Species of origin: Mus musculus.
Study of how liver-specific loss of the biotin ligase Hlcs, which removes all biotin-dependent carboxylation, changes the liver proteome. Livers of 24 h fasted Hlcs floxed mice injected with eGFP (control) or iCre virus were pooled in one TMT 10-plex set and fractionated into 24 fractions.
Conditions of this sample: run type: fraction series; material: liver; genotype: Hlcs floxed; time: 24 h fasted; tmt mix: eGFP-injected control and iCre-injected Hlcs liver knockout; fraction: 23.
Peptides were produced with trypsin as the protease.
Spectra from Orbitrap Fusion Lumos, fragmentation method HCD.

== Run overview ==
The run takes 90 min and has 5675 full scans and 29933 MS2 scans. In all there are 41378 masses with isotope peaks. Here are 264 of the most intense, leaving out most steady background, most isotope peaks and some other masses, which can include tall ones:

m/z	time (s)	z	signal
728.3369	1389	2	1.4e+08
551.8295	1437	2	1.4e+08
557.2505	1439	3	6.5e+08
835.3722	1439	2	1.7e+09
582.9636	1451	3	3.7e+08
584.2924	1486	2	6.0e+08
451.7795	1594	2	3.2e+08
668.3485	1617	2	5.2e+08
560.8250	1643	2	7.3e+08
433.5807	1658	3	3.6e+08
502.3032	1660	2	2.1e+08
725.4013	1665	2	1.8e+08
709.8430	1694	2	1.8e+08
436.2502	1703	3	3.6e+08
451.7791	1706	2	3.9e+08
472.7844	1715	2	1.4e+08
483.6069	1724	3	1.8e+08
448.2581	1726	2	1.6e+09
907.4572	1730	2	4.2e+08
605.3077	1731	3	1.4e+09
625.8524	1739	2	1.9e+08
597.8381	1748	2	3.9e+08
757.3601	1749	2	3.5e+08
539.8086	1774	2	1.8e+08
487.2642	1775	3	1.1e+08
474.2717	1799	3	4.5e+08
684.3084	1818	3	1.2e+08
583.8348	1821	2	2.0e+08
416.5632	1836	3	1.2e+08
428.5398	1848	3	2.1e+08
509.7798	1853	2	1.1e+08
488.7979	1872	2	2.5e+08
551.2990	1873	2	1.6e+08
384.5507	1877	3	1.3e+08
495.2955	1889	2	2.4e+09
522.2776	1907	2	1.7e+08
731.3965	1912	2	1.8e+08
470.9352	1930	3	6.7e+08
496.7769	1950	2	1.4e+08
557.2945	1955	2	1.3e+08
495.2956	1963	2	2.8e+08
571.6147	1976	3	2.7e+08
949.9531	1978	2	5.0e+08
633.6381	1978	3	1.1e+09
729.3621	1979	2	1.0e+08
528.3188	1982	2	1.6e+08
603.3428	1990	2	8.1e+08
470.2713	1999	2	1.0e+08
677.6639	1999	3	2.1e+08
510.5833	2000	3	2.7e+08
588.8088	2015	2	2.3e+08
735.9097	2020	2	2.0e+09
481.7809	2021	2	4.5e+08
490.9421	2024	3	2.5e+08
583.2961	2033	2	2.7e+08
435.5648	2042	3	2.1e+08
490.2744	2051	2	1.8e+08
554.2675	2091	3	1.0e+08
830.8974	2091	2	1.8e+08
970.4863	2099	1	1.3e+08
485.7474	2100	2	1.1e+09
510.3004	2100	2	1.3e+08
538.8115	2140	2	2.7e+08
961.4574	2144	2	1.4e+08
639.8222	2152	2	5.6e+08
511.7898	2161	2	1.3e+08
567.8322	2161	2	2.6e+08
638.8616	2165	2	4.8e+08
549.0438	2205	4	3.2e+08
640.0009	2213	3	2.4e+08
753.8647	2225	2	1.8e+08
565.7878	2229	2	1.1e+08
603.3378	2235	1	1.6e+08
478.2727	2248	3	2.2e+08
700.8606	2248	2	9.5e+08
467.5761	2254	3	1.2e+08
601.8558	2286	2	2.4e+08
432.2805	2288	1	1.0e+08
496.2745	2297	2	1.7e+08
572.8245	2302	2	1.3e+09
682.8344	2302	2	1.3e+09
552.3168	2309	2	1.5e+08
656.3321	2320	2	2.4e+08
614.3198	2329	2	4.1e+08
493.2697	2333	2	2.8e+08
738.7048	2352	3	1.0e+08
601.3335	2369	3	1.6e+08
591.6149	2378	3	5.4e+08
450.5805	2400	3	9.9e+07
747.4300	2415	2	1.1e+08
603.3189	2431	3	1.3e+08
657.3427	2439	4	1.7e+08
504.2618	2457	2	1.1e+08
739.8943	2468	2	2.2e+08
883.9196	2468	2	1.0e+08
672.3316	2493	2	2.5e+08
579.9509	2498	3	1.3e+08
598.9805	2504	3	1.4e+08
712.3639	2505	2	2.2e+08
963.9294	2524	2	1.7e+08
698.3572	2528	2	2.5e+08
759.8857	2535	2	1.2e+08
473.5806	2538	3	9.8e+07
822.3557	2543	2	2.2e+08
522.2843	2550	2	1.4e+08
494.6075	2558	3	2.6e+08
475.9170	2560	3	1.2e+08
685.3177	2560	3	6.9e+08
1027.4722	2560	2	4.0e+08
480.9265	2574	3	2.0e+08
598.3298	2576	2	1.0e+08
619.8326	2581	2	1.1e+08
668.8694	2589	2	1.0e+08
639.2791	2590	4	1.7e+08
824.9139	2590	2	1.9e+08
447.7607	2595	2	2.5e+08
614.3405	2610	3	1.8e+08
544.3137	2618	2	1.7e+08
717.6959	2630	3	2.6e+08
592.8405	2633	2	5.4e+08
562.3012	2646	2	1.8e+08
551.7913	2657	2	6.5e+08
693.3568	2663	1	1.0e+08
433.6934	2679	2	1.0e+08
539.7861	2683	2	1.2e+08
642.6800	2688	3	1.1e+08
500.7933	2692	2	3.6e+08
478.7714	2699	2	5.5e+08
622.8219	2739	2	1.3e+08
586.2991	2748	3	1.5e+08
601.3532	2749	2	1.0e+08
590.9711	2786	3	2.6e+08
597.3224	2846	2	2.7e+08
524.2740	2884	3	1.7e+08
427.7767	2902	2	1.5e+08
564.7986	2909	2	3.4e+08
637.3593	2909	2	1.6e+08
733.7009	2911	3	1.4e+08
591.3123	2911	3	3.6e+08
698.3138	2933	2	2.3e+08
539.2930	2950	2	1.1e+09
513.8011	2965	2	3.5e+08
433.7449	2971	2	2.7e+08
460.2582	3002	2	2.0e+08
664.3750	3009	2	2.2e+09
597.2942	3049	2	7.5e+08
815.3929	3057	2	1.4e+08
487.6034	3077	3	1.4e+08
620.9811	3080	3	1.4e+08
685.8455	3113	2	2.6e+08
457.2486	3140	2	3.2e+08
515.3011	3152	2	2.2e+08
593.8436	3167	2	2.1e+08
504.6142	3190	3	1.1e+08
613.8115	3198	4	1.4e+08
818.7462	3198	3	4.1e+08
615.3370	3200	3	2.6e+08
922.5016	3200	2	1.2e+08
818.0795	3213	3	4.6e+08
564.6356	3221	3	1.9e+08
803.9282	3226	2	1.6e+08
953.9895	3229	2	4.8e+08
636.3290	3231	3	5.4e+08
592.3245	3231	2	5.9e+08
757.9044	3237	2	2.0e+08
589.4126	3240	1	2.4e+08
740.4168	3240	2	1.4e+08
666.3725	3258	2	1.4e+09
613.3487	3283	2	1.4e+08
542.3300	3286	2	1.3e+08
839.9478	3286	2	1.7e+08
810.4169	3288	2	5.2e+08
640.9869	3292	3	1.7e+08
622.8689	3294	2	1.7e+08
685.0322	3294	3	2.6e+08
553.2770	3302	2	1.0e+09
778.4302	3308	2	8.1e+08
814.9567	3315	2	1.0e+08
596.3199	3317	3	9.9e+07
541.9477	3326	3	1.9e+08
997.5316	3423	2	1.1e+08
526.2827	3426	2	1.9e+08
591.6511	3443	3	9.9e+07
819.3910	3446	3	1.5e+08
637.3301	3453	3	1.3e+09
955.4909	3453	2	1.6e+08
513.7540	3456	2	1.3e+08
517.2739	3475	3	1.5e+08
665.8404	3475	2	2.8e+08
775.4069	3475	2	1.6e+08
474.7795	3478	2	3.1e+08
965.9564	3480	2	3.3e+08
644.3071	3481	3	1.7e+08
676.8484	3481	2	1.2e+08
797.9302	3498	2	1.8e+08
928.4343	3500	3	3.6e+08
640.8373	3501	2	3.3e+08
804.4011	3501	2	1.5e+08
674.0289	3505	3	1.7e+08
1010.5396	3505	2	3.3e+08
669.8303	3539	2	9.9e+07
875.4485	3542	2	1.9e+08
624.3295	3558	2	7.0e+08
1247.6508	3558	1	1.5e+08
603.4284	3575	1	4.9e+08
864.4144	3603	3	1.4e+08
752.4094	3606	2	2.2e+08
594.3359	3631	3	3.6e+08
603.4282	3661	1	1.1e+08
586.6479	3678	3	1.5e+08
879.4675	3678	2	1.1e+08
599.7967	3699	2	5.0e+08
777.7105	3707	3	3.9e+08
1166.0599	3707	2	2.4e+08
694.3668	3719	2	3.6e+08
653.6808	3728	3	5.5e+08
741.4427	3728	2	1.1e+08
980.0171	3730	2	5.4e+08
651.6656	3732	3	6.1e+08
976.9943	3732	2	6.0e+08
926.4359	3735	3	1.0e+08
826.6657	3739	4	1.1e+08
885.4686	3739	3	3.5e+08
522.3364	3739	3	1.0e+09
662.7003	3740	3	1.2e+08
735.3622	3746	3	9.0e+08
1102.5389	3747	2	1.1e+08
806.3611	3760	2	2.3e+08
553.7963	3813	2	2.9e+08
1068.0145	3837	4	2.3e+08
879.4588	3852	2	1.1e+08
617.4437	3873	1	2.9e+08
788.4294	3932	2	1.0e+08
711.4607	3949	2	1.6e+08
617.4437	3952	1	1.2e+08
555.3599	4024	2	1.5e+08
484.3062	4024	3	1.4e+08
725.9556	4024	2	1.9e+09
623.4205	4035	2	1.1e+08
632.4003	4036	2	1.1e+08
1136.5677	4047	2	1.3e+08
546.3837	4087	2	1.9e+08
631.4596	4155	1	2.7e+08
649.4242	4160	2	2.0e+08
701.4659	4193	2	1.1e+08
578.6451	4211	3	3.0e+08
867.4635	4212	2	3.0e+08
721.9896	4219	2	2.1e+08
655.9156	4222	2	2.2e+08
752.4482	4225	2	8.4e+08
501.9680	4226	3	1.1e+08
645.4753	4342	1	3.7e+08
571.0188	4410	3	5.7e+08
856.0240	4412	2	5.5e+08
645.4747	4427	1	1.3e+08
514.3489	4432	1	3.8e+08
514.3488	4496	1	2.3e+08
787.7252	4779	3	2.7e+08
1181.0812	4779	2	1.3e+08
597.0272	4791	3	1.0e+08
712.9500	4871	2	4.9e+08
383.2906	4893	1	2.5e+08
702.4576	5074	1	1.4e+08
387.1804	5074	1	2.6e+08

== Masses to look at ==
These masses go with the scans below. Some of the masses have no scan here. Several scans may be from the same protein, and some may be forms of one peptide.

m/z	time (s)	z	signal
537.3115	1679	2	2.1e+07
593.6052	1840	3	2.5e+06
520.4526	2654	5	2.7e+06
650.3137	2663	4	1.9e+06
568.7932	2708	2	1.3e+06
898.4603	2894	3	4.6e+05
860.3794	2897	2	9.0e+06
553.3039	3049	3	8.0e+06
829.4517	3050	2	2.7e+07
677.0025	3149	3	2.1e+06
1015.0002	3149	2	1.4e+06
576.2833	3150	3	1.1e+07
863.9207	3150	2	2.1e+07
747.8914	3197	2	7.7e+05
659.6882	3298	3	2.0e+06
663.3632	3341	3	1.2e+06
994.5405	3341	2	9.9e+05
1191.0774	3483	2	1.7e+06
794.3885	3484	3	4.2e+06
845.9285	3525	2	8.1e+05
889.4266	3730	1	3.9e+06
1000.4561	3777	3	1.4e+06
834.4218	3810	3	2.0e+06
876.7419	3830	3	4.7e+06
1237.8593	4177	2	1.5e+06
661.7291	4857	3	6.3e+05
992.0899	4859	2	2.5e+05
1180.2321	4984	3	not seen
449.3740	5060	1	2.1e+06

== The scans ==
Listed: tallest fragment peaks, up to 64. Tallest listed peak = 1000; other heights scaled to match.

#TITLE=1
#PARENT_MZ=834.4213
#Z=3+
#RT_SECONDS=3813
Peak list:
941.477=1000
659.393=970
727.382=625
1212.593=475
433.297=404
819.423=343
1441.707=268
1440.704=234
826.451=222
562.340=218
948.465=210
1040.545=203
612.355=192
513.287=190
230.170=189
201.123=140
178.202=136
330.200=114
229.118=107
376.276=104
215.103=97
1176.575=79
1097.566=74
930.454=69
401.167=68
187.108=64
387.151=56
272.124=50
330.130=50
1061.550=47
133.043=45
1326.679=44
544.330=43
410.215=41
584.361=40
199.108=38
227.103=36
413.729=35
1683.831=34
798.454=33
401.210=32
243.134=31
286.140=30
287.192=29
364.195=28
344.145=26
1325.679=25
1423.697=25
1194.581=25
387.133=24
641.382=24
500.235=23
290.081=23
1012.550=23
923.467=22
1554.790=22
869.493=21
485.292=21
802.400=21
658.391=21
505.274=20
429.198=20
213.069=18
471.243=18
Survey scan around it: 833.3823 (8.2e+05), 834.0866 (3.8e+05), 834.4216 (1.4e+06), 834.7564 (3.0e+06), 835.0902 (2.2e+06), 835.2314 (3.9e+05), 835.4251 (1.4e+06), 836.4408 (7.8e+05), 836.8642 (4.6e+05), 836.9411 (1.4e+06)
Top candidate: [+229.1629]-GPEVDVDVGDIDIEC[+57.0215]PEGK[+229.1629]
Match probability: 0.99
Other possibilities: none
Protein: AHNAK nucleoprotein (Ahnak, E9Q616)
Annotation: 376.276 (y1), 433.297 (y2), 562.340 (y3), 659.393 (y4), 330.200 (y4(2+)), 819.423 (y5), 410.215 (y5(2+)), 948.465 (y6), 1061.550 (y7), 1176.575 (y8), 287.192 (b1), 513.287 (b3), 612.355 (b4), 727.382 (b5), 826.451 (b6), 941.477 (b7), 1040.545 (b8), 1097.566 (b9), 1212.593 (b10), 1325.679 (b11), 1440.704 (b12), 544.330 (y3-H2O), 641.382 (y4-H2O), 802.400 (y5-NH3), 401.210 (y5-H2O(2+)), 930.454 (y6-H2O), 923.467 (b7-H2O), 1194.581 (b10-H2O), 485.292 (a3), 584.361 (a4), 798.454 (a6), 1012.550 (a8), 187.108 (internal VD-CO), 199.108 (internal PE-CO), 201.123 (internal EV-CO), 215.103 (internal VD), 227.103 (internal PE), 229.118 (internal EV), 243.134 (internal IE), 272.124 (internal DVG), 286.140 (internal GDI), 290.081 (internal EC[+57.0215]), 330.130 (internal DVD), 344.145 (internal EVD), 387.133 (internal EC[+57.0215]P), 387.151 (internal DVGD), 401.167 (internal GDID), 429.198 (internal VDVD), 471.243 (internal IDIE), 133.043 (imm(C(cam))), 230.170 (intact tag), 1441.707 (b12+i)

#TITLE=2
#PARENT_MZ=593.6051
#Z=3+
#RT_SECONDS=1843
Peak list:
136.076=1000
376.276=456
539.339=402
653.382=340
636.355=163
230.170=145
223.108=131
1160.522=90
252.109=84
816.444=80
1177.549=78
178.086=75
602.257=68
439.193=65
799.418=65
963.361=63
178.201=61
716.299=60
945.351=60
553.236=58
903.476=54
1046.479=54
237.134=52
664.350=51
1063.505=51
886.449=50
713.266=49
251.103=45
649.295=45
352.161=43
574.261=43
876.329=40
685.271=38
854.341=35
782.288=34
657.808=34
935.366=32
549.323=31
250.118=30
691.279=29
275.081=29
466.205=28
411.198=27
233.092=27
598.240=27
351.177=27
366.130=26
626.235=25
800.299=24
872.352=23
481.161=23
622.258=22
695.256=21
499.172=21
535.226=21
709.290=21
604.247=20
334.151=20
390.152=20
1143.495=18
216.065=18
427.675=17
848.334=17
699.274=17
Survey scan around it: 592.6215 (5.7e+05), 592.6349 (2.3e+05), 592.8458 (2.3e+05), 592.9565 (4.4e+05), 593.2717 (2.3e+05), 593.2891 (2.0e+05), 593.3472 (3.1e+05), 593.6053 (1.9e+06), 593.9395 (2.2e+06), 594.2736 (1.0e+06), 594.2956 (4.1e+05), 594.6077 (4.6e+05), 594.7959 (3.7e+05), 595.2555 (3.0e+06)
Top candidate: YSDVHNC[+57.0215]SYNYK[+229.1629]
Match probability: 0.99
Other possibilities: none
Protein: AN1-type zinc finger protein 6 (Zfand6, Q9DCH6)
Annotation: 376.276 (y1), 539.339 (y2), 653.382 (y3), 816.444 (y4), 903.476 (y5), 1063.505 (y6), 1177.549 (y7), 657.808 (y8(2+)), 251.103 (b2), 366.130 (b3), 602.257 (b5), 716.299 (b6), 876.329 (b7), 963.361 (b8), 636.355 (y3-NH3), 799.418 (y4-NH3), 886.449 (y5-NH3), 1046.479 (y6-NH3), 1160.522 (y7-NH3), 649.295 (y8-NH3(2+)), 233.092 (b2-H2O), 699.274 (b6-NH3), 945.351 (b8-H2O), 223.108 (a2), 574.261 (a5), 848.334 (a7), 935.366 (a8), 237.134 (internal VH), 252.109 (internal HN), 275.081 (internal NC[+57.0215]), 351.177 (internal VHN), 352.161 (internal DVH), 439.193 (internal SDVH), 466.205 (internal DVHN), 499.172 (internal HNC[+57.0215]S), 136.076 (imm(Y)), 230.170 (intact tag)

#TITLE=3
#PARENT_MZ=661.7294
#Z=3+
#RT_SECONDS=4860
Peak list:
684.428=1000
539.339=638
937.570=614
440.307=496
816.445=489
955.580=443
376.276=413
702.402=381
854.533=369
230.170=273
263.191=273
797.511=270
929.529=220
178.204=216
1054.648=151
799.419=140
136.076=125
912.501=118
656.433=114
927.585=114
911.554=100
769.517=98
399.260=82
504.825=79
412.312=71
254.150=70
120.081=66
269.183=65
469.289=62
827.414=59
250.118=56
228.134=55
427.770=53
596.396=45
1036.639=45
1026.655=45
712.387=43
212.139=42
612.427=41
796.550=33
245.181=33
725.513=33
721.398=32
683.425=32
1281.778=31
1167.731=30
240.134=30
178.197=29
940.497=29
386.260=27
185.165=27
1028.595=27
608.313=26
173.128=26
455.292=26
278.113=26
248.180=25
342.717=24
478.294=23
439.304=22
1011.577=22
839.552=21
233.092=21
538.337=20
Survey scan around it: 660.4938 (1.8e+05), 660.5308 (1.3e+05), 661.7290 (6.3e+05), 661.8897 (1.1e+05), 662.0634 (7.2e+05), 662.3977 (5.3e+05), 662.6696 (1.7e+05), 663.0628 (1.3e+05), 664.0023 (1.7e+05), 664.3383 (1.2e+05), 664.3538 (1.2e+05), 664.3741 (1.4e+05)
Top candidate: [+229.1629]-PLPFLGTVLNYYK[+229.1629]
Match probability: 0.99
Other possibilities: none
Protein: Cytochrome P450 3A11 (Cyp3a11, Q64459) (or a close relative)
Annotation: 376.276 (y1), 539.339 (y2), 702.402 (y3), 816.445 (y4), 929.529 (y5), 1028.595 (y6), 440.307 (b2), 684.428 (b4), 797.511 (b5), 854.533 (b6), 955.580 (b7), 1054.648 (b8), 1167.731 (b9), 1281.778 (b10), 799.419 (y4-NH3), 912.501 (y5-NH3), 1011.577 (y6-NH3), 937.570 (b7-H2O), 1036.639 (b8-H2O), 412.312 (a2), 656.433 (a4), 769.517 (a5), 927.585 (a7), 1026.655 (a8), 228.134 (internal LN), 250.118 (internal NY-CO), 278.113 (internal NY), 120.081 (imm(F)), 136.076 (imm(Y)), 230.170 (intact tag)

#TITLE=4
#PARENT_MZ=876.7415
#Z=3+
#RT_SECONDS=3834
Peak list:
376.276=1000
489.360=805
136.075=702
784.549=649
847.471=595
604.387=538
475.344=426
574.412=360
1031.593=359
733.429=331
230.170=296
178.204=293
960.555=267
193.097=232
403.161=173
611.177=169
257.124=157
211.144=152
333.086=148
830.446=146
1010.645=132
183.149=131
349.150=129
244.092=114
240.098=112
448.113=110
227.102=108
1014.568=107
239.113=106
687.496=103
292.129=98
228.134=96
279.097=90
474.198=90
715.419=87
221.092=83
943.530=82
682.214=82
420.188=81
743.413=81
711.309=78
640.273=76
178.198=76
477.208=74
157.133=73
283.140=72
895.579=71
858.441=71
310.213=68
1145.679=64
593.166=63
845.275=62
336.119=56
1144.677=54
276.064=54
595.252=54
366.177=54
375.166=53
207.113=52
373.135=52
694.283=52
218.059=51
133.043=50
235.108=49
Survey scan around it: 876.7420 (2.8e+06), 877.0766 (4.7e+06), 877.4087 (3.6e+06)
Top candidate: GYQQYAYDGC[+57.0215]DYIALNEDLK[+229.1629]
Match probability: 0.99
Other possibilities: none
Protein: H-2 class I histocompatibility antigen, K-B alpha chain (H2-K1, P01901)
Annotation: 376.276 (y1), 489.360 (y2), 604.387 (y3), 733.429 (y4), 847.471 (y5), 960.555 (y6), 1031.593 (y7), 1144.677 (y8), 221.092 (b2), 349.150 (b3), 477.208 (b4), 640.273 (b5), 711.309 (b6), 715.419 (y4-H2O), 830.446 (y5-NH3), 943.530 (y6-NH3), 1014.568 (y7-NH3), 694.283 (b6-NH3), 193.097 (a2), 207.113 (internal YA-CO), 218.059 (internal GC[+57.0215]), 228.134 (internal LN), 235.108 (internal YA), 244.092 (internal NE), 257.124 (internal QQ), 276.064 (internal C[+57.0215]D), 279.097 (internal YD), 292.129 (internal YQ), 333.086 (internal DGC[+57.0215]), 336.119 (internal YDG), 420.188 (internal YQQ), 448.113 (internal DGC[+57.0215]D), 133.043 (imm(C(cam))), 136.075 (imm(Y)), 230.170 (intact tag), 1145.679 (y8+i)

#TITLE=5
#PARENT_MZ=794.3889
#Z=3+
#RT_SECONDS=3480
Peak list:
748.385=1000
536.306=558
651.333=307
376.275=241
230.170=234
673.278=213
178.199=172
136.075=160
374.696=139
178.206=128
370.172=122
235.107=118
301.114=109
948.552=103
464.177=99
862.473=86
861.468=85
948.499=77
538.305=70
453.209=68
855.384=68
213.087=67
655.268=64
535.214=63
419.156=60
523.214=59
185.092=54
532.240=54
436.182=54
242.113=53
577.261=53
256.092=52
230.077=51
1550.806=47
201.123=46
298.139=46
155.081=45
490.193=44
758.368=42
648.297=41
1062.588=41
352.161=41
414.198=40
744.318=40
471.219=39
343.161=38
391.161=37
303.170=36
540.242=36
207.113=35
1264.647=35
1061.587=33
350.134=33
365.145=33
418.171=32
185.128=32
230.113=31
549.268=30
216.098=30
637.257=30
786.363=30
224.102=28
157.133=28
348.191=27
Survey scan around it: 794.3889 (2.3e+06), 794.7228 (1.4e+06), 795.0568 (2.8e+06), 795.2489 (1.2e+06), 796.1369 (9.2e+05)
Top candidate: GGDYALAPGSQTSDLSLPDC[+57.0215]K[+229.1629]
Match probability: 0.98
Other possibilities: none
Protein: H-2 class I histocompatibility antigen, K-B alpha chain (H2-K1, P01901)
Annotation: 376.275 (y1), 536.306 (y2), 651.333 (y3), 748.385 (y4), 374.696 (y4(2+)), 861.468 (y5), 948.499 (y6), 1061.587 (y7), 230.077 (b3), 464.177 (b5), 577.261 (b6), 648.297 (b7), 436.182 (a5), 549.268 (a6), 155.081 (internal PG), 157.133 (internal AL-CO), 185.092 (internal PD-CO), 185.128 (internal AL), 201.123 (internal LS), 207.113 (internal YA-CO), 213.087 (internal PD), 216.098 (internal SQ), 224.102 (internal PGS-H2O), 230.113 (internal QT), 235.107 (internal YA), 242.113 (internal PGS), 348.191 (internal YAL), 350.134 (internal DYA), 370.172 (internal PGSQ), 471.219 (internal PGSQT), 136.075 (imm(Y)), 230.170 (intact tag), 862.473 (y5+i), 1062.588 (y7+i)

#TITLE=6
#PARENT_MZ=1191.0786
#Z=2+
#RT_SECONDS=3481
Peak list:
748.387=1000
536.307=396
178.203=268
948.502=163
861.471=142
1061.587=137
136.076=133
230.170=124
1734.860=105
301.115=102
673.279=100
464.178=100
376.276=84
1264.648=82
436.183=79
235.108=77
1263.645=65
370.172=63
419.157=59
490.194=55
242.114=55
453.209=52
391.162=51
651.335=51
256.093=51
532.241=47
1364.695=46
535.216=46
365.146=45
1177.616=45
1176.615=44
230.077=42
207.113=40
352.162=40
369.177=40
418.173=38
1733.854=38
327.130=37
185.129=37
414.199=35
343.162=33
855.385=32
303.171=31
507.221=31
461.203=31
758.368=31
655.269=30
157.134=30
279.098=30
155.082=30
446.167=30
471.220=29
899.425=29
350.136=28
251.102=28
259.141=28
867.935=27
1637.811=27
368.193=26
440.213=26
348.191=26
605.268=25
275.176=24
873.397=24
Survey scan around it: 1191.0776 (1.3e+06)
The same neutral mass as scan 5, at another charge and at about the same time. Shared peaks include that scan's b5, y1, y2, y3, y4, y5, y6 and y7.
Top candidate: GGDYALAPGSQTSDLSLPDC[+57.0215]K[+229.1629]
Match probability: 0.95
Other possibilities: none
Protein: H-2 class I histocompatibility antigen, K-B alpha chain (H2-K1, P01901)
Annotation: 376.276 (y1), 536.307 (y2), 651.335 (y3), 748.387 (y4), 861.471 (y5), 948.502 (y6), 1061.587 (y7), 1176.615 (y8), 1263.645 (y9), 1364.695 (y10), 1733.854 (y14), 230.077 (b3), 464.178 (b5), 446.167 (b5-H2O), 436.183 (a5), 155.082 (internal PG), 157.134 (internal AL-CO), 185.129 (internal AL), 207.113 (internal YA-CO), 235.108 (internal YA), 242.114 (internal PGS), 251.102 (internal DY-CO), 279.098 (internal DY), 348.191 (internal YAL), 350.136 (internal DYA), 370.172 (internal PGSQ), 471.220 (internal PGSQT), 136.076 (imm(Y)), 230.170 (intact tag), 1177.616 (y8+i), 1264.648 (y9+i)

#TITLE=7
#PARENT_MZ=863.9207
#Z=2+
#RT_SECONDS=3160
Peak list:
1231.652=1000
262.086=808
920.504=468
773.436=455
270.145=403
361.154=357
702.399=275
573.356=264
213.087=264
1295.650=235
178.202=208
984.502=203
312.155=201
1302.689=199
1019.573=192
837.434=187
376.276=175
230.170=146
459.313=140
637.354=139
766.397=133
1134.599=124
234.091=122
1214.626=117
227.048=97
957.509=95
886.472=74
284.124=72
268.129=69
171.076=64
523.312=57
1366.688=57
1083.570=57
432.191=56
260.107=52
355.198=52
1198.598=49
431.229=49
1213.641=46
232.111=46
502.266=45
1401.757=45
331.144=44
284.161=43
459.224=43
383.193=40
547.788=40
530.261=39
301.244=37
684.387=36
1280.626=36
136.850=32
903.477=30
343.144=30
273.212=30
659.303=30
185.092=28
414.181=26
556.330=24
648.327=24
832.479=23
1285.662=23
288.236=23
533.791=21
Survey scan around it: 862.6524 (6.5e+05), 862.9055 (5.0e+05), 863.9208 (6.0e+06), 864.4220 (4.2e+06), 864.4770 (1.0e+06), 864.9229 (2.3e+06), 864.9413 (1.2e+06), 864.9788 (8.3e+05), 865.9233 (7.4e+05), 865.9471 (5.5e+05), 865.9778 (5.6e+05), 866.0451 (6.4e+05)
Top candidate: TC[+57.0215]VAPDVFAENM[+15.9949]K[+229.1629]
Match probability: 0.99
Other possibilities: none
Protein: Hydroxymethylglutaryl-CoA synthase, cytoplasmic (Hmgcs1, Q8JZK9)
Annotation: 376.276 (y1), 523.312 (y2), 637.354 (y3), 766.397 (y4), 837.434 (y5), 984.502 (y6), 1083.570 (y7), 1198.598 (y8), 1295.650 (y9), 648.327 (y9(2+)), 1366.688 (y10), 262.086 (b2), 361.154 (b3), 432.191 (b4), 459.313 (y2-CH4SO), 573.356 (y3-CH4SO), 702.399 (y4-CH4SO), 773.436 (y5-CH4SO), 920.504 (y6-CH4SO), 1019.573 (y7-CH4SO), 1134.599 (y8-CH4SO), 1231.652 (y9-CH4SO), 1302.689 (y10-CH4SO), 1401.757 (y11-CH4SO), 343.144 (b3-H2O), 414.181 (b4-H2O), 234.091 (a2), 284.124 (internal APD), 312.155 (internal PDV), 331.144 (internal C[+57.0215]VA), 383.193 (internal VAPD), 459.224 (internal PDVF), 530.261 (internal PDVFA), 659.303 (internal PDVFAE), 230.170 (intact tag)

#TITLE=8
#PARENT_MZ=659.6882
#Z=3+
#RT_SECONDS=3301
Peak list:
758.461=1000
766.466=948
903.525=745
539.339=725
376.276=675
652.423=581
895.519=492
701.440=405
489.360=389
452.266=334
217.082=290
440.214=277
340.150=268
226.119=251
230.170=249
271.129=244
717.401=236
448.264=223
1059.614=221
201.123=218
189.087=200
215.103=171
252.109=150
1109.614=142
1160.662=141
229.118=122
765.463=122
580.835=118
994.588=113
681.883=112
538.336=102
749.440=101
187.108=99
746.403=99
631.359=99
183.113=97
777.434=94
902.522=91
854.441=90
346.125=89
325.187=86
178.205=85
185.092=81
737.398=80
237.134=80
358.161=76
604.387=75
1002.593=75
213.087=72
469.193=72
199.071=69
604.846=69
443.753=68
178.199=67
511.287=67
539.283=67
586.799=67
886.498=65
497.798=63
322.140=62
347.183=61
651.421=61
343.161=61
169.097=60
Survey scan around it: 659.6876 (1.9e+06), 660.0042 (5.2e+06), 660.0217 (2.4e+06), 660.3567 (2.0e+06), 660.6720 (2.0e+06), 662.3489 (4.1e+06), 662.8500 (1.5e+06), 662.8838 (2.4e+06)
Top candidate: VDIDTPQVDVHGPDLK[+229.1629]
Match probability: 0.99
Other possibilities: none
Protein: AHNAK nucleoprotein (Ahnak, E9Q616)
Annotation: 376.276 (y1), 489.360 (y2), 604.387 (y3), 701.440 (y4), 758.461 (y5), 895.519 (y6), 448.264 (y6(2+)), 994.588 (y7), 497.798 (y7(2+)), 1109.614 (y8), 604.846 (y9(2+)), 717.401 (y11(2+)), 215.103 (b2), 187.108 (a2), 325.187 (internal PQV), 343.161 (internal QVD), 440.214 (internal PQVD), 539.283 (internal PQVDV), 230.170 (intact tag)

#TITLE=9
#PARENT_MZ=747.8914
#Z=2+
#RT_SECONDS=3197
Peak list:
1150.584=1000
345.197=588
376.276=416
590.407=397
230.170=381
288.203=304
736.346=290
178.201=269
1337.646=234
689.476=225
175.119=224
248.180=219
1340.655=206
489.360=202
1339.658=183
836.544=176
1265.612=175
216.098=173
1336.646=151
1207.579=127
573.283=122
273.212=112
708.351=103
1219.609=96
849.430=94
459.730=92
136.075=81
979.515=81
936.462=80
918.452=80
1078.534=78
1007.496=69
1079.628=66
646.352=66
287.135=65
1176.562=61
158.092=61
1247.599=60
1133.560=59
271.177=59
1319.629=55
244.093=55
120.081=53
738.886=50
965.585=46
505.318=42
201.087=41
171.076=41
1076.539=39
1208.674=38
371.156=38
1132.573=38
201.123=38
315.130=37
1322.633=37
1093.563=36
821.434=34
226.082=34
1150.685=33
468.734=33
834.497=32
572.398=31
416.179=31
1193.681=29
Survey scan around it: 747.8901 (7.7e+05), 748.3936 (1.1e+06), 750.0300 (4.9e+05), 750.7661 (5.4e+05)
Top candidate: [+229.1629]-DGNGYISAAELR
Match probability: 0.99
Other possibilities: none
Protein: Calmodulin-1 (Calm1, P0DP26)
Annotation: 175.119 (y1), 288.203 (y2), 646.352 (y6), 979.515 (y9), 1093.563 (y10), 1150.584 (y11), 345.197 (b1), 573.283 (b4), 736.346 (b5), 849.430 (b6), 936.462 (b7), 1007.496 (b8), 1078.534 (b9), 1207.579 (b10), 158.092 (y1-NH3), 271.177 (y2-NH3), 1076.539 (y10-NH3), 1132.573 (y11-H2O), 1133.560 (y11-NH3), 918.452 (b7-H2O), 708.351 (a5), 821.434 (a6), 738.886 (precursor-H2O(2+)), 201.087 (internal AE), 201.123 (internal IS), 136.075 (imm(Y)), 230.170 (intact tag)

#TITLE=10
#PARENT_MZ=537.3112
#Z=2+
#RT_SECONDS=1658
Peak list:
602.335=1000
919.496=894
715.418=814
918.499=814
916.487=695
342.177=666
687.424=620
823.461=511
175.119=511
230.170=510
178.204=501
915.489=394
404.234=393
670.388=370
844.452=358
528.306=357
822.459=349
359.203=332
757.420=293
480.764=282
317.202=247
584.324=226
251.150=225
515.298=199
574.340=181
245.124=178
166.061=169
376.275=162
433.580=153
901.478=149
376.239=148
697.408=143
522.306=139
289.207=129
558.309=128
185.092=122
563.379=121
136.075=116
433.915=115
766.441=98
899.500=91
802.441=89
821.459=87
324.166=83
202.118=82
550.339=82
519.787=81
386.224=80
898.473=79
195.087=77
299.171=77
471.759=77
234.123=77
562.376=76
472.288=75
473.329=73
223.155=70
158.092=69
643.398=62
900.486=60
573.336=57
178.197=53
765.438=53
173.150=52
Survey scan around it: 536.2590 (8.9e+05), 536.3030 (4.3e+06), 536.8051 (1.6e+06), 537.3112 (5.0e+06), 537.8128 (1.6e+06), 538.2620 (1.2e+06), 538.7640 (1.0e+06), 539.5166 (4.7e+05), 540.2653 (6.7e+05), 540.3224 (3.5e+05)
Top candidate: [+229.1629]-SSPTIPSR
Match probability: 0.99
Other possibilities: none
Protein: Cytochrome b-c1 complex subunit 9 (Uqcr10, Q8R1I1)
Annotation: 175.119 (y1), 359.203 (y3), 472.288 (y4), 573.336 (y5), 670.388 (y6), 757.420 (y7), 317.202 (b1), 404.234 (b2), 602.335 (b4), 715.418 (b5), 899.500 (b7), 158.092 (y1-NH3), 245.124 (y2-NH3), 342.177 (y3-NH3), 386.224 (b2-H2O), 584.324 (b4-H2O), 697.408 (b5-H2O), 289.207 (a1), 376.239 (a2), 574.340 (a4), 687.424 (a5), 528.306 (precursor-H2O(2+)), 230.170 (intact tag)

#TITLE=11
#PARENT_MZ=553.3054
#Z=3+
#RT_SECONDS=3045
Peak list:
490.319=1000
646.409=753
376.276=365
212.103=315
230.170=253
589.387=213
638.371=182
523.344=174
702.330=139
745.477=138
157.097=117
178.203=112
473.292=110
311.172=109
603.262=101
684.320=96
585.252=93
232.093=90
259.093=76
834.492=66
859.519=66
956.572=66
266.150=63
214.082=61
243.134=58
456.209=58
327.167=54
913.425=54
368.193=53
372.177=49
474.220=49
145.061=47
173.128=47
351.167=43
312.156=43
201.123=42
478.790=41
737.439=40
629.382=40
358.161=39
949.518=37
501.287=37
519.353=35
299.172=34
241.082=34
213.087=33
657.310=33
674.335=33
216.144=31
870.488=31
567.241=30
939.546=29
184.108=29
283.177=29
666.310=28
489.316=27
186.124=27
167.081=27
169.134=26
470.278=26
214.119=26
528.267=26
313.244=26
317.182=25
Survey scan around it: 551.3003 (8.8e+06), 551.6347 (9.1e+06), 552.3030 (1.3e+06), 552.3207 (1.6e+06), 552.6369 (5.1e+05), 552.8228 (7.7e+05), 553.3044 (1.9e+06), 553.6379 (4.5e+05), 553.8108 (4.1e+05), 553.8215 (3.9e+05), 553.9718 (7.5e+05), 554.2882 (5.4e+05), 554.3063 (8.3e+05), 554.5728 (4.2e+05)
Top candidate: SGSLEEVPNVGVNK[+229.1629]
Match probability: 0.99
Other possibilities: none
Protein: Biliverdin reductase A (Blvra, Q9CY64)
Annotation: 376.276 (y1), 490.319 (y2), 589.387 (y3), 646.409 (y4), 745.477 (y5), 859.519 (y6), 956.572 (y7), 478.790 (y7(2+)), 145.061 (b2), 232.093 (b3), 474.220 (b5), 603.262 (b6), 702.330 (b7), 913.425 (b9), 473.292 (y2-NH3), 629.382 (y4-NH3), 939.546 (y7-NH3), 470.278 (y7-NH3(2+)), 214.082 (b3-H2O), 327.167 (b4-H2O), 456.209 (b5-H2O), 585.252 (b6-H2O), 684.320 (b7-H2O), 674.335 (a7), 157.097 (internal VG), 173.128 (internal SL-CO), 184.108 (internal PN-CO), 186.124 (internal NV-CO), 201.123 (internal SL), 212.103 (internal PN), 214.119 (internal NV), 241.082 (internal EE-H2O), 243.134 (internal LE), 259.093 (internal EE), 311.172 (internal VPN), 358.161 (internal EEV), 368.193 (internal PNVG), 372.177 (internal LEE), 230.170 (intact tag)

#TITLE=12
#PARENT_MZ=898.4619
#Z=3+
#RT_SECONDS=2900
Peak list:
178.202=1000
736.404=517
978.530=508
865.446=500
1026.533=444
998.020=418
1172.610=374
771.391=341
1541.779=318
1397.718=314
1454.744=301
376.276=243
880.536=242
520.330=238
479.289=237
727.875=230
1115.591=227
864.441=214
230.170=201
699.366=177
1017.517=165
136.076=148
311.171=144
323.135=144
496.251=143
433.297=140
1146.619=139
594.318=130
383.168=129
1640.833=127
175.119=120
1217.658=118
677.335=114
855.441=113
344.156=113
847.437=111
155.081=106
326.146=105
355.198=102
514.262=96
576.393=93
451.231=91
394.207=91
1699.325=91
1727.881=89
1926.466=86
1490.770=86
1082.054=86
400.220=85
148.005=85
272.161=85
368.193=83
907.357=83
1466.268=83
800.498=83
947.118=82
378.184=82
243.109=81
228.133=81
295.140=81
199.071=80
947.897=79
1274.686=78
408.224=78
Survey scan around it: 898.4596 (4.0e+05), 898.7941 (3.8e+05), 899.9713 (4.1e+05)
Top candidate: GGQTGLQGPGLSVSGPQGHLESESGK[+229.1629]
Match probability: 0.99
Other possibilities: none
Protein: AHNAK nucleoprotein (Ahnak, E9Q616)
Annotation: 376.276 (y1), 433.297 (y2), 520.330 (y3), 736.404 (y5), 865.446 (y6), 978.530 (y7), 1115.591 (y8), 1172.610 (y9), 1397.718 (y11), 699.366 (y11(2+)), 1454.744 (y12), 727.875 (y12(2+)), 1541.779 (y13), 771.391 (y13(2+)), 1640.833 (y14), 1727.881 (y15), 864.441 (y15(2+)), 998.020 (y18(2+)), 1026.533 (y19(2+)), 243.109 (b3), 344.156 (b4), 514.262 (b6), 847.437 (y6-H2O), 855.441 (y15-H2O(2+)), 1017.517 (y19-H2O(2+)), 1082.054 (y20-NH3(2+)), 326.146 (b4-H2O), 383.168 (b5-H2O), 496.251 (b6-H2O), 155.081 (internal GP), 272.161 (internal TGL), 355.198 (internal PGLS), 400.220 (internal QTGL), 230.170 (intact tag)

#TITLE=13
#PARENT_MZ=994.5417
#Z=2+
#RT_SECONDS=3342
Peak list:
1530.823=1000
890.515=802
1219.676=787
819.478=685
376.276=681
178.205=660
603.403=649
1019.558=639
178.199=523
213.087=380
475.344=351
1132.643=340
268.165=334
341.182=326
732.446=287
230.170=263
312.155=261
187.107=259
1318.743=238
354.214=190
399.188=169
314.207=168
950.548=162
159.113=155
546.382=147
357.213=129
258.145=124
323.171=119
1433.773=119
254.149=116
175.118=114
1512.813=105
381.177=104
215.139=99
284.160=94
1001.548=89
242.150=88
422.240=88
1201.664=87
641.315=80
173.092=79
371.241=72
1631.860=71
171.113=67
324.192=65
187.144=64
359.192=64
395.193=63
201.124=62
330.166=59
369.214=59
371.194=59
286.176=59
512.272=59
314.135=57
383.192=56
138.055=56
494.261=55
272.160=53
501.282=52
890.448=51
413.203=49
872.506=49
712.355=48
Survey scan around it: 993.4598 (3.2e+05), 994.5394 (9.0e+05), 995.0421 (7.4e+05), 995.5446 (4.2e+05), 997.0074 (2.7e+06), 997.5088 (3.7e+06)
Top candidate: VSVATPDVSLEASEGAVK[+229.1629]
Match probability: 0.99
Other possibilities: none
Protein: AHNAK nucleoprotein (Ahnak, E9Q616)
Annotation: 376.276 (y1), 475.344 (y2), 546.382 (y3), 603.403 (y4), 732.446 (y5), 819.478 (y6), 890.515 (y7), 1019.558 (y8), 1132.643 (y9), 1219.676 (y10), 1318.743 (y11), 1433.773 (y12), 1530.823 (y13), 1631.860 (y14), 187.107 (b2), 286.176 (b3), 357.213 (b4), 872.506 (y7-H2O), 1001.548 (y8-H2O), 1201.664 (y10-H2O), 1512.813 (y13-H2O), 268.165 (b3-H2O), 159.113 (a2), 171.113 (internal VA), 173.092 (internal AT), 201.124 (internal SL), 213.087 (internal PD), 254.149 (internal VAT-H2O), 258.145 (internal SVA), 272.160 (internal VAT), 312.155 (internal PDV), 314.135 (internal TPD), 330.166 (internal SLE), 359.192 (internal SVAT), 369.214 (internal VATP), 399.188 (internal PDVS), 413.203 (internal TPDV), 512.272 (internal PDVSL), 641.315 (internal PDVSLE), 230.170 (intact tag)

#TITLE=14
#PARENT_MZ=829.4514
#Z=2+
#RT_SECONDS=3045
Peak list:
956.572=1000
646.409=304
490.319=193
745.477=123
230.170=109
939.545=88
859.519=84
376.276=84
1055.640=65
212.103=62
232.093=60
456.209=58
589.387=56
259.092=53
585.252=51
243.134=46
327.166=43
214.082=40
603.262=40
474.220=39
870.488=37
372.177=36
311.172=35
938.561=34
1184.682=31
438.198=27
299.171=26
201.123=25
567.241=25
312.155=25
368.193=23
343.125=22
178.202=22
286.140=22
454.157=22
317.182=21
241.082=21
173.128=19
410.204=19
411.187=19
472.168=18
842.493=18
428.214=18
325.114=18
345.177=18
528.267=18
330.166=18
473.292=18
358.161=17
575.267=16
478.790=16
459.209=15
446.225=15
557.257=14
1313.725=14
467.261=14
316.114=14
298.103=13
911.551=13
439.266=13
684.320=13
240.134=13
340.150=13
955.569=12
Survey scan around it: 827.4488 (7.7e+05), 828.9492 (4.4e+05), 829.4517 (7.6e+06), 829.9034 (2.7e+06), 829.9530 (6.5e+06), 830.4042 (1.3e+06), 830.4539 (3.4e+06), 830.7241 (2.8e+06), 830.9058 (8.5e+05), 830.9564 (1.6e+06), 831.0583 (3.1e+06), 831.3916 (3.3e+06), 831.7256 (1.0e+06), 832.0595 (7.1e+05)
Same neutral mass as scan 11, in a different charge state and at about the same time. Shared peaks include that scan's y1, y2, y3, y4, y5, y6, y7 and y7(2+).
Top candidate: SGSLEEVPNVGVNK[+229.1629]
Match probability: 0.99
Other possibilities: none
Protein: Biliverdin reductase A (Blvra, Q9CY64)
Annotation: 376.276 (y1), 490.319 (y2), 589.387 (y3), 646.409 (y4), 745.477 (y5), 859.519 (y6), 956.572 (y7), 478.790 (y7(2+)), 1055.640 (y8), 1184.682 (y9), 1313.725 (y10), 232.093 (b3), 345.177 (b4), 474.220 (b5), 603.262 (b6), 473.292 (y2-NH3), 842.493 (y6-NH3), 939.545 (y7-NH3), 214.082 (b3-H2O), 327.166 (b4-H2O), 456.209 (b5-H2O), 585.252 (b6-H2O), 684.320 (b7-H2O), 317.182 (a4), 446.225 (a5), 575.267 (a6), 173.128 (internal SL-CO), 201.123 (internal SL), 212.103 (internal PN), 241.082 (internal EE-H2O), 243.134 (internal LE), 259.092 (internal EE), 311.172 (internal VPN), 312.155 (internal SLE-H2O), 330.166 (internal SLE), 340.150 (internal EEV-H2O), 358.161 (internal EEV), 368.193 (internal PNVG), 372.177 (internal LEE), 459.209 (internal SLEE), 467.261 (internal PNVGV), 230.170 (intact tag)

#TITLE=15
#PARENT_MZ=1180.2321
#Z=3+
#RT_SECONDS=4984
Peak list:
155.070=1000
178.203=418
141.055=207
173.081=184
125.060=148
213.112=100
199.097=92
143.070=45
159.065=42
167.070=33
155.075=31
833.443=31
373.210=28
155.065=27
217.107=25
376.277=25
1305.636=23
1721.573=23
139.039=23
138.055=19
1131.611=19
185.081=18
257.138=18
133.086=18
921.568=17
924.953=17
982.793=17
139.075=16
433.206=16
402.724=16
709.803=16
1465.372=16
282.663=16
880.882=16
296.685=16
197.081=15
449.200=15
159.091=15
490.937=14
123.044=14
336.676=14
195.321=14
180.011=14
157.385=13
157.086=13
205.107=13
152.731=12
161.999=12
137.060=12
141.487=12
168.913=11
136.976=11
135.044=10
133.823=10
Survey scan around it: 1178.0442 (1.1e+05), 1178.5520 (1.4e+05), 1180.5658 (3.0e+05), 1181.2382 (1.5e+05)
Top candidate: unknown

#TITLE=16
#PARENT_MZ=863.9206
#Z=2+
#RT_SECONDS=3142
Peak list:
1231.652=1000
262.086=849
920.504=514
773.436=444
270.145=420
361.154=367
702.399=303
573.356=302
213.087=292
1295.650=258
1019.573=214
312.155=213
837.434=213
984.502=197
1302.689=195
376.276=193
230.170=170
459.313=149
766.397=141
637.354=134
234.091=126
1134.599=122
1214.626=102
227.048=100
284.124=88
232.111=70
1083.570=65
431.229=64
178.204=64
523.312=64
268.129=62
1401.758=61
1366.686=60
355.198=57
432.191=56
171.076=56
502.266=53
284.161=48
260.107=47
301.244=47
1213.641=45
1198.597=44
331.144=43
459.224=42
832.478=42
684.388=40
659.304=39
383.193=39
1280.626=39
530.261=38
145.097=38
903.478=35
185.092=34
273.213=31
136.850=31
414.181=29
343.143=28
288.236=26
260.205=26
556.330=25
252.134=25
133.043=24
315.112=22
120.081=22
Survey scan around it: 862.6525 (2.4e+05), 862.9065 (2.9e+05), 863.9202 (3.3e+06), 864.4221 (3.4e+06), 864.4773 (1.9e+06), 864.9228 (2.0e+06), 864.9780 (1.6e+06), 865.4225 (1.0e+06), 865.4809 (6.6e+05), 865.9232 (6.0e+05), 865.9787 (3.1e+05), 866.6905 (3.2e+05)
Same precursor as scan 7 and at about the same time. Shared peaks include that scan's y3, y4, y5, y6, y7, y8, y9 and y10.
Top candidate: TC[+57.0215]VAPDVFAENM[+15.9949]K[+229.1629]
Match probability: 0.99
Other possibilities: none
Protein: Hydroxymethylglutaryl-CoA synthase, cytoplasmic (Hmgcs1, Q8JZK9)
Annotation: 376.276 (y1), 523.312 (y2), 637.354 (y3), 766.397 (y4), 837.434 (y5), 984.502 (y6), 1083.570 (y7), 1198.597 (y8), 1295.650 (y9), 1366.686 (y10), 262.086 (b2), 361.154 (b3), 432.191 (b4), 459.313 (y2-CH4SO), 573.356 (y3-CH4SO), 702.399 (y4-CH4SO), 773.436 (y5-CH4SO), 920.504 (y6-CH4SO), 1019.573 (y7-CH4SO), 1134.599 (y8-CH4SO), 1231.652 (y9-CH4SO), 1302.689 (y10-CH4SO), 1401.758 (y11-CH4SO), 343.143 (b3-H2O), 414.181 (b4-H2O), 234.091 (a2), 284.124 (internal APD), 312.155 (internal PDV), 331.144 (internal C[+57.0215]VA), 383.193 (internal VAPD), 459.224 (internal PDVF), 530.261 (internal PDVFA), 659.304 (internal PDVFAE), 120.081 (imm(F)), 133.043 (imm(C(cam))), 230.170 (intact tag)

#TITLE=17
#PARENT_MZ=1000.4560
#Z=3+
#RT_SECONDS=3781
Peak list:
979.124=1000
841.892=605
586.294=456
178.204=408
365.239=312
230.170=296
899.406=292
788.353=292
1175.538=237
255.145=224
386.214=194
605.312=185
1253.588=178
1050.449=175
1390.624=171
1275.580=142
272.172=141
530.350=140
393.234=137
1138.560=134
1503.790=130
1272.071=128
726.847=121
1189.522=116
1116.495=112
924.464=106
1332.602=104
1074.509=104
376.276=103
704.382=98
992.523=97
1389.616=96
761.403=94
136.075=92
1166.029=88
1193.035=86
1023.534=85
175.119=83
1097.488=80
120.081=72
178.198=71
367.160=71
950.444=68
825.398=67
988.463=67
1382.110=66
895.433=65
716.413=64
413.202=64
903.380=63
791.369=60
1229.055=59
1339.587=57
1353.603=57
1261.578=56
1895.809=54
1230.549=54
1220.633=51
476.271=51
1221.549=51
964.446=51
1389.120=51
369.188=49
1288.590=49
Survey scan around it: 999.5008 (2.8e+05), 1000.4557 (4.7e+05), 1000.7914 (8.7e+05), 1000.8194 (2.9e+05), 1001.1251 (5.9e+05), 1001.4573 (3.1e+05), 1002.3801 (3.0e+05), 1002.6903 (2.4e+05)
Top candidate: [+229.1629]-YM[+15.9949]EVGYVDDTEFVRFDSDAENPR
Match probability: 0.99
Other possibilities: none
Protein: H-2 class I histocompatibility antigen, K-B alpha chain (H2-K1, P01901)
Annotation: 175.119 (y1), 272.172 (y2), 386.214 (y3), 586.294 (y5), 788.353 (y7), 903.380 (y8), 1050.449 (y9), 726.847 (y12(2+)), 791.369 (y13(2+)), 841.892 (y14(2+)), 899.406 (y15(2+)), 1116.495 (y19(2+)), 1166.029 (y20(2+)), 1230.549 (y21(2+)), 393.234 (b1), 825.398 (b5), 988.463 (b6), 255.145 (y2-NH3), 369.188 (y3-NH3), 1189.522 (y10-NH3), 1288.590 (y11-NH3), 1895.809 (y16-NH3), 1221.549 (y21-H2O(2+)), 476.271 (b2-CH4SO), 605.312 (b3-CH4SO), 704.382 (b4-CH4SO), 761.403 (b5-CH4SO), 924.464 (b6-CH4SO), 1023.534 (b7-CH4SO), 1138.560 (b8-CH4SO), 1253.588 (b9-CH4SO), 365.239 (a1), 979.124 (precursor-CH4SO(3+)), 120.081 (imm(F)), 136.075 (imm(Y)), 230.170 (intact tag)

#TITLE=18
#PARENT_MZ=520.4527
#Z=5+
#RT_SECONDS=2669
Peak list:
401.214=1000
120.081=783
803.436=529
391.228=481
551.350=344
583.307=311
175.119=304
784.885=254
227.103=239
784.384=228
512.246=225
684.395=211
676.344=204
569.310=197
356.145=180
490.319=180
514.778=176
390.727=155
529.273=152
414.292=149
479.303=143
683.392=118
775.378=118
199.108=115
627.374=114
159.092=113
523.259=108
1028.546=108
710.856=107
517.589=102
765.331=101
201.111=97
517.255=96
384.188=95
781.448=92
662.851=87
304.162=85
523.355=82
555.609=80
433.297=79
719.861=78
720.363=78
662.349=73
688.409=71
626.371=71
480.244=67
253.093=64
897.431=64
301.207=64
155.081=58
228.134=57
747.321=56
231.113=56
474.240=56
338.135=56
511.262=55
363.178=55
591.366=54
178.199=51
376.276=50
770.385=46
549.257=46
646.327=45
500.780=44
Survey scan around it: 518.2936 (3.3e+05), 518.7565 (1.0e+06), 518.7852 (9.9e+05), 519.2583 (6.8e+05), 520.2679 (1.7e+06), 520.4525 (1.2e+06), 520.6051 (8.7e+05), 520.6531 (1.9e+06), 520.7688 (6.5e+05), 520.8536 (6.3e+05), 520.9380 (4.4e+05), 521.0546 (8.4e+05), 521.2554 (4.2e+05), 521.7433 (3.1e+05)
Top candidate: [+229.1629]-ALHHDPQHWSEPEEFQPER
Match probability: 0.99
Other possibilities: none
Protein: Cytochrome P450 3A11 (Cyp3a11, Q64459)
Annotation: 175.119 (y1), 304.162 (y2), 401.214 (y3), 201.111 (y3(2+)), 529.273 (y4), 676.344 (y5), 301.207 (b1), 414.292 (b2), 551.350 (b3), 688.409 (b4), 803.436 (b5), 1028.546 (b7), 514.778 (b7(2+)), 583.307 (b8(2+)), 719.861 (b10(2+)), 480.244 (b10(3+)), 784.384 (b11(2+)), 523.259 (b11(3+)), 555.609 (b12(3+)), 897.431 (b13(2+)), 384.188 (y3-NH3), 511.262 (y4-H2O), 512.246 (y4-NH3), 710.856 (b10-H2O(2+)), 775.378 (b11-H2O(2+)), 523.355 (a3), 199.108 (internal EP-CO), 227.103 (internal EP), 253.093 (internal HD), 338.135 (internal EPE-H2O), 356.145 (internal EPE), 363.178 (internal PQH), 549.257 (internal PQHW), 765.331 (internal PQHWSE), 120.081 (imm(F)), 159.092 (imm(W)), 720.363 (b10(2+)+i), 784.885 (b11(2+)+i)

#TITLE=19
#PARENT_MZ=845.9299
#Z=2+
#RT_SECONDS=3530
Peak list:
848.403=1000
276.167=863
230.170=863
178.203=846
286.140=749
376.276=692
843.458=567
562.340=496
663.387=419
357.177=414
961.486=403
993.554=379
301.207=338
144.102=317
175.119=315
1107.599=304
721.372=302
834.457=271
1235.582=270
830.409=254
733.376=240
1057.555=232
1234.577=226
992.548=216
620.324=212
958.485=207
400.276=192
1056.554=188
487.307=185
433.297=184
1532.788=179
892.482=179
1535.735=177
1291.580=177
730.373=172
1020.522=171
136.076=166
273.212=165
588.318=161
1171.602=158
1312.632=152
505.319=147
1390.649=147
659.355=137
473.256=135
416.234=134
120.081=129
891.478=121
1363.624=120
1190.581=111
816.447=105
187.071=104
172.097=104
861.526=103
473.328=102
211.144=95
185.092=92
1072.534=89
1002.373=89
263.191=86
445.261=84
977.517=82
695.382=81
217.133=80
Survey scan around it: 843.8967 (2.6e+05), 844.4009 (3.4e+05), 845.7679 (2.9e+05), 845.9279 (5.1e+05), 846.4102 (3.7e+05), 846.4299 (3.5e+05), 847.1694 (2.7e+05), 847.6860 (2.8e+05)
Top candidate: [+229.1629]-AVSMDDIPIEDTR
Match probability: 0.99
Other possibilities: none
Protein: CapZ-interacting protein (Rcsd1, Q3UZA1)
Annotation: 175.119 (y1), 276.167 (y2), 730.373 (y6), 843.458 (y7), 958.485 (y8), 1291.580 (y11), 1390.649 (y12), 301.207 (b1), 400.276 (b2), 487.307 (b3), 733.376 (b5), 848.403 (b6), 961.486 (b7), 357.177 (y6-NH3(2+)), 273.212 (a1), 230.170 (intact tag)

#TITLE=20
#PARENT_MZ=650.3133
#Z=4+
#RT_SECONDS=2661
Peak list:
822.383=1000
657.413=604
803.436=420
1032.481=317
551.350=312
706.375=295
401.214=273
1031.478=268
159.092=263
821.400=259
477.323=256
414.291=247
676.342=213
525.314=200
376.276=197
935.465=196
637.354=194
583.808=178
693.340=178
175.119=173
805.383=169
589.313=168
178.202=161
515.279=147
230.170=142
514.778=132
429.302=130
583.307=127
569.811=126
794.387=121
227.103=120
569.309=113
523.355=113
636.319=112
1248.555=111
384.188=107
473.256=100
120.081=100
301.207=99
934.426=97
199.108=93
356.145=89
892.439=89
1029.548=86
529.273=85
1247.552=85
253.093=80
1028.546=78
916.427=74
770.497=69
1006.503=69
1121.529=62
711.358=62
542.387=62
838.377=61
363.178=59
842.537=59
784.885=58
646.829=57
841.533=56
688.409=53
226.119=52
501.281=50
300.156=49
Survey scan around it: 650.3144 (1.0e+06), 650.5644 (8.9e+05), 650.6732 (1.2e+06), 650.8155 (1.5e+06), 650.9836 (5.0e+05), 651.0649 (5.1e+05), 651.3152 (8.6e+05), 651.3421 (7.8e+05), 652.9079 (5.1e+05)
Same neutral mass as scan 18, at another charge and at about the same time. Shared peaks include scan 18's b5, b7, b7(2+), b8(2+), y1, y3, y4 and y5.
Top candidate: [+229.1629]-ALHHDPQHWSEPEEFQPER
Match probability: 0.99
Other possibilities: none
Protein: Cytochrome P450 3A11 (Cyp3a11, Q64459)
Annotation: 175.119 (y1), 401.214 (y3), 529.273 (y4), 676.342 (y5), 805.383 (y6), 934.426 (y7), 1031.478 (y8), 1247.552 (y10), 301.207 (b1), 414.291 (b2), 551.350 (b3), 688.409 (b4), 803.436 (b5), 1028.546 (b7), 514.778 (b7(2+)), 583.307 (b8(2+)), 384.188 (y3-NH3), 523.355 (a3), 356.145 (internal EPE), 363.178 (internal PQH), 120.081 (imm(F)), 159.092 (imm(W)), 230.170 (intact tag), 515.279 (b7(2+)+i), 583.808 (b8(2+)+i), 1029.548 (b7+i), 1032.481 (y8+i), 1248.555 (y10+i)

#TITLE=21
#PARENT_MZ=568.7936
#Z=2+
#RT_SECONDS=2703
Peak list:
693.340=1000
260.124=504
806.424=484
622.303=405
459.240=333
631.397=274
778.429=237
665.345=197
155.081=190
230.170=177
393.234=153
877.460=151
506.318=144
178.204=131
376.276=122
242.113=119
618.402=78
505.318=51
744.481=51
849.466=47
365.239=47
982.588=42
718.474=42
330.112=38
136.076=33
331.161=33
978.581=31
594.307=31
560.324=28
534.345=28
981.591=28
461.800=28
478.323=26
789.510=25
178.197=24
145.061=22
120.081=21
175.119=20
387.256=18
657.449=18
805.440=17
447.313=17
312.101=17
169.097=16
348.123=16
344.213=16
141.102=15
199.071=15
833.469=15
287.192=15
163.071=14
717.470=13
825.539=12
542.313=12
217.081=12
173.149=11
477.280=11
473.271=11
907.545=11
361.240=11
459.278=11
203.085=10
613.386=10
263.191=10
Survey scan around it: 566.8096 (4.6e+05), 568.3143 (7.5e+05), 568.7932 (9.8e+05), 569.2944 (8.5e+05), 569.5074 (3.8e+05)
Top candidate: [+229.1629]-GGDYALAPGS
Match probability: 0.99
Other possibilities: none
Protein: H-2 class I histocompatibility antigen, K-B alpha chain (H2-K1, P01901) (or a close relative)
Annotation: 163.071 (y2), 260.124 (y3), 331.161 (y4), 287.192 (b1), 344.213 (b2), 459.240 (b3), 622.303 (b4), 693.340 (b5), 806.424 (b6), 877.460 (b7), 145.061 (y2-H2O), 242.113 (y3-H2O), 594.307 (a4), 665.345 (a5), 778.429 (a6), 849.466 (a7), 141.102 (internal AP-CO), 155.081 (internal PG), 169.097 (internal AP), 136.076 (imm(Y)), 230.170 (intact tag)

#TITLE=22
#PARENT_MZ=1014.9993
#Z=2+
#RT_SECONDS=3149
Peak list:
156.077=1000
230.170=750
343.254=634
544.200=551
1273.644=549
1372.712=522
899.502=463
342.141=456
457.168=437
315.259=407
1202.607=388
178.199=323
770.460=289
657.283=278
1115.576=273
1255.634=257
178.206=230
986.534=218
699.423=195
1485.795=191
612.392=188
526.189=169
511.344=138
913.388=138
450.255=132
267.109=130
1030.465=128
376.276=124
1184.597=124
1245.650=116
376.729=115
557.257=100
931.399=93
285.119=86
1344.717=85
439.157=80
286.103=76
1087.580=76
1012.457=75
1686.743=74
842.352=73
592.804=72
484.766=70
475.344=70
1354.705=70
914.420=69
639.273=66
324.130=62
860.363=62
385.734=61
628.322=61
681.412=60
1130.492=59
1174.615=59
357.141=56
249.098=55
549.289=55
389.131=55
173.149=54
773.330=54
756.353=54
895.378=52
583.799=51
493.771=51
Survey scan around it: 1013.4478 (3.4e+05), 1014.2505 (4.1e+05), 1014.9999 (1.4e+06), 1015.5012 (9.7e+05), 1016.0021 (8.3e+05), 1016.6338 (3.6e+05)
Top candidate: [+229.1629]-LPATSAESESAVISDGEH
Match probability: 0.99
Other possibilities: none
Protein: Hydroxymethylglutaryl-CoA synthase, cytoplasmic (Hmgcs1, Q8JZK9) (or a close relative)
Annotation: 156.077 (y1), 285.119 (y2), 342.141 (y3), 457.168 (y4), 544.200 (y5), 657.283 (y6), 756.353 (y7), 914.420 (y9), 1130.492 (y11), 1686.743 (y17), 343.254 (b1), 511.344 (b3), 612.392 (b4), 699.423 (b5), 770.460 (b6), 899.502 (b7), 986.534 (b8), 1115.576 (b9), 1202.607 (b10), 1273.644 (b11), 1372.712 (b12), 1485.795 (b13), 267.109 (y2-H2O), 324.130 (y3-H2O), 439.157 (y4-H2O), 526.189 (y5-H2O), 639.273 (y6-H2O), 681.412 (b5-H2O), 1184.597 (b10-H2O), 1255.634 (b11-H2O), 1354.705 (b12-H2O), 315.259 (a1), 1087.580 (a9), 1174.615 (a10), 1245.650 (a11), 1344.717 (a12), 389.131 (internal SDGE), 557.257 (internal PATSAE), 230.170 (intact tag)

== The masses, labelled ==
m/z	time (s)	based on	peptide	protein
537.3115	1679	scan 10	[+229.1629]-SSPTIPSR	Uqcr10
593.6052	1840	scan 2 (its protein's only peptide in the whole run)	YSDVHNC[+57.0215]SYNYK[+229.1629]	Zfand6 (rests on one peptide)
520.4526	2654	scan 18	[+229.1629]-ALHHDPQHWSEPEEFQPER	Cyp3a11
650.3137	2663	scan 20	[+229.1629]-ALHHDPQHWSEPEEFQPER	Cyp3a11
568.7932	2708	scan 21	[+229.1629]-GGDYALAPGS	H2-K1 (or a close relative)
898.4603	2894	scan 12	GGQTGLQGPGLSVSGPQGHLESESGK[+229.1629]	Ahnak
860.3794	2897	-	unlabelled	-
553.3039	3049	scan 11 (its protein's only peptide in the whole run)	SGSLEEVPNVGVNK[+229.1629]	Blvra (rests on one peptide)
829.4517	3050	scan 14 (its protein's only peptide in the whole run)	SGSLEEVPNVGVNK[+229.1629]	Blvra (rests on one peptide)
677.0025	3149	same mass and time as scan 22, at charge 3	[+229.1629]-LPATSAESESAVISDGEH	Hmgcs1 (or a close relative)
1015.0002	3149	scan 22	[+229.1629]-LPATSAESESAVISDGEH	Hmgcs1 (or a close relative)
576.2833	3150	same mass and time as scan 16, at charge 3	TC[+57.0215]VAPDVFAENM[+15.9949]K[+229.1629]	Hmgcs1
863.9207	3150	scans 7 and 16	TC[+57.0215]VAPDVFAENM[+15.9949]K[+229.1629]	Hmgcs1
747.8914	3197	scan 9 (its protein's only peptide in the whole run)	[+229.1629]-DGNGYISAAELR	Calm1 (rests on one peptide)
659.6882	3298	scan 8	VDIDTPQVDVHGPDLK[+229.1629]	Ahnak
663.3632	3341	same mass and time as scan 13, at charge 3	VSVATPDVSLEASEGAVK[+229.1629]	Ahnak
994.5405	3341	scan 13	VSVATPDVSLEASEGAVK[+229.1629]	Ahnak
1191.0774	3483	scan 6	GGDYALAPGSQTSDLSLPDC[+57.0215]K[+229.1629]	H2-K1
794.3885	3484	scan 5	GGDYALAPGSQTSDLSLPDC[+57.0215]K[+229.1629]	H2-K1
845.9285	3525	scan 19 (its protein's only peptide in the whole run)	[+229.1629]-AVSMDDIPIEDTR	Rcsd1 (rests on one peptide)
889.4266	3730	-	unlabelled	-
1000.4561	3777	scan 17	[+229.1629]-YM[+15.9949]EVGYVDDTEFVRFDSDAENPR	H2-K1
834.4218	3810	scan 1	[+229.1629]-GPEVDVDVGDIDIEC[+57.0215]PEGK[+229.1629]	Ahnak
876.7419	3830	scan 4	GYQQYAYDGC[+57.0215]DYIALNEDLK[+229.1629]	H2-K1
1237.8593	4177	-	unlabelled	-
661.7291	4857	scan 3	[+229.1629]-PLPFLGTVLNYYK[+229.1629]	Cyp3a11 (or a close relative)
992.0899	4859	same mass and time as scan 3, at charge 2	[+229.1629]-PLPFLGTVLNYYK[+229.1629]	Cyp3a11 (or a close relative)
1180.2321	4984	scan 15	unlabelled	-
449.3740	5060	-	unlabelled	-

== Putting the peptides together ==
- Scans 1, 8, 12 and 13: 4 peptides of AHNAK nucleoprotein (Ahnak, E9Q616). These scans cover residues 732-747, 1729-1747, 5165-5182 and 5403-5428 of its 5656 residues.
- Scans 3, 18 and 20: 2 peptides of Cytochrome P450 3A11 (Cyp3a11, Q64459). These scans cover residues 43-55 and 401-419 of its 504 residues. 1 of the peptides could also come from a close relative.
- Scans 4, 5, 6, 17 and 21: 4 peptides of H-2 class I histocompatibility antigen, K-B alpha chain (H2-K1, P01901). These scans cover residues 43-65, 133-152 and 339-359 of its 369 residues. 1 of the peptides could also come from a close relative.
- Scans 7, 16 and 22: 2 peptides of Hydroxymethylglutaryl-CoA synthase, cytoplasmic (Hmgcs1, Q8JZK9). These scans cover residues 416-428 and 503-520 of its 520 residues. 1 of the peptides could also come from a close relative.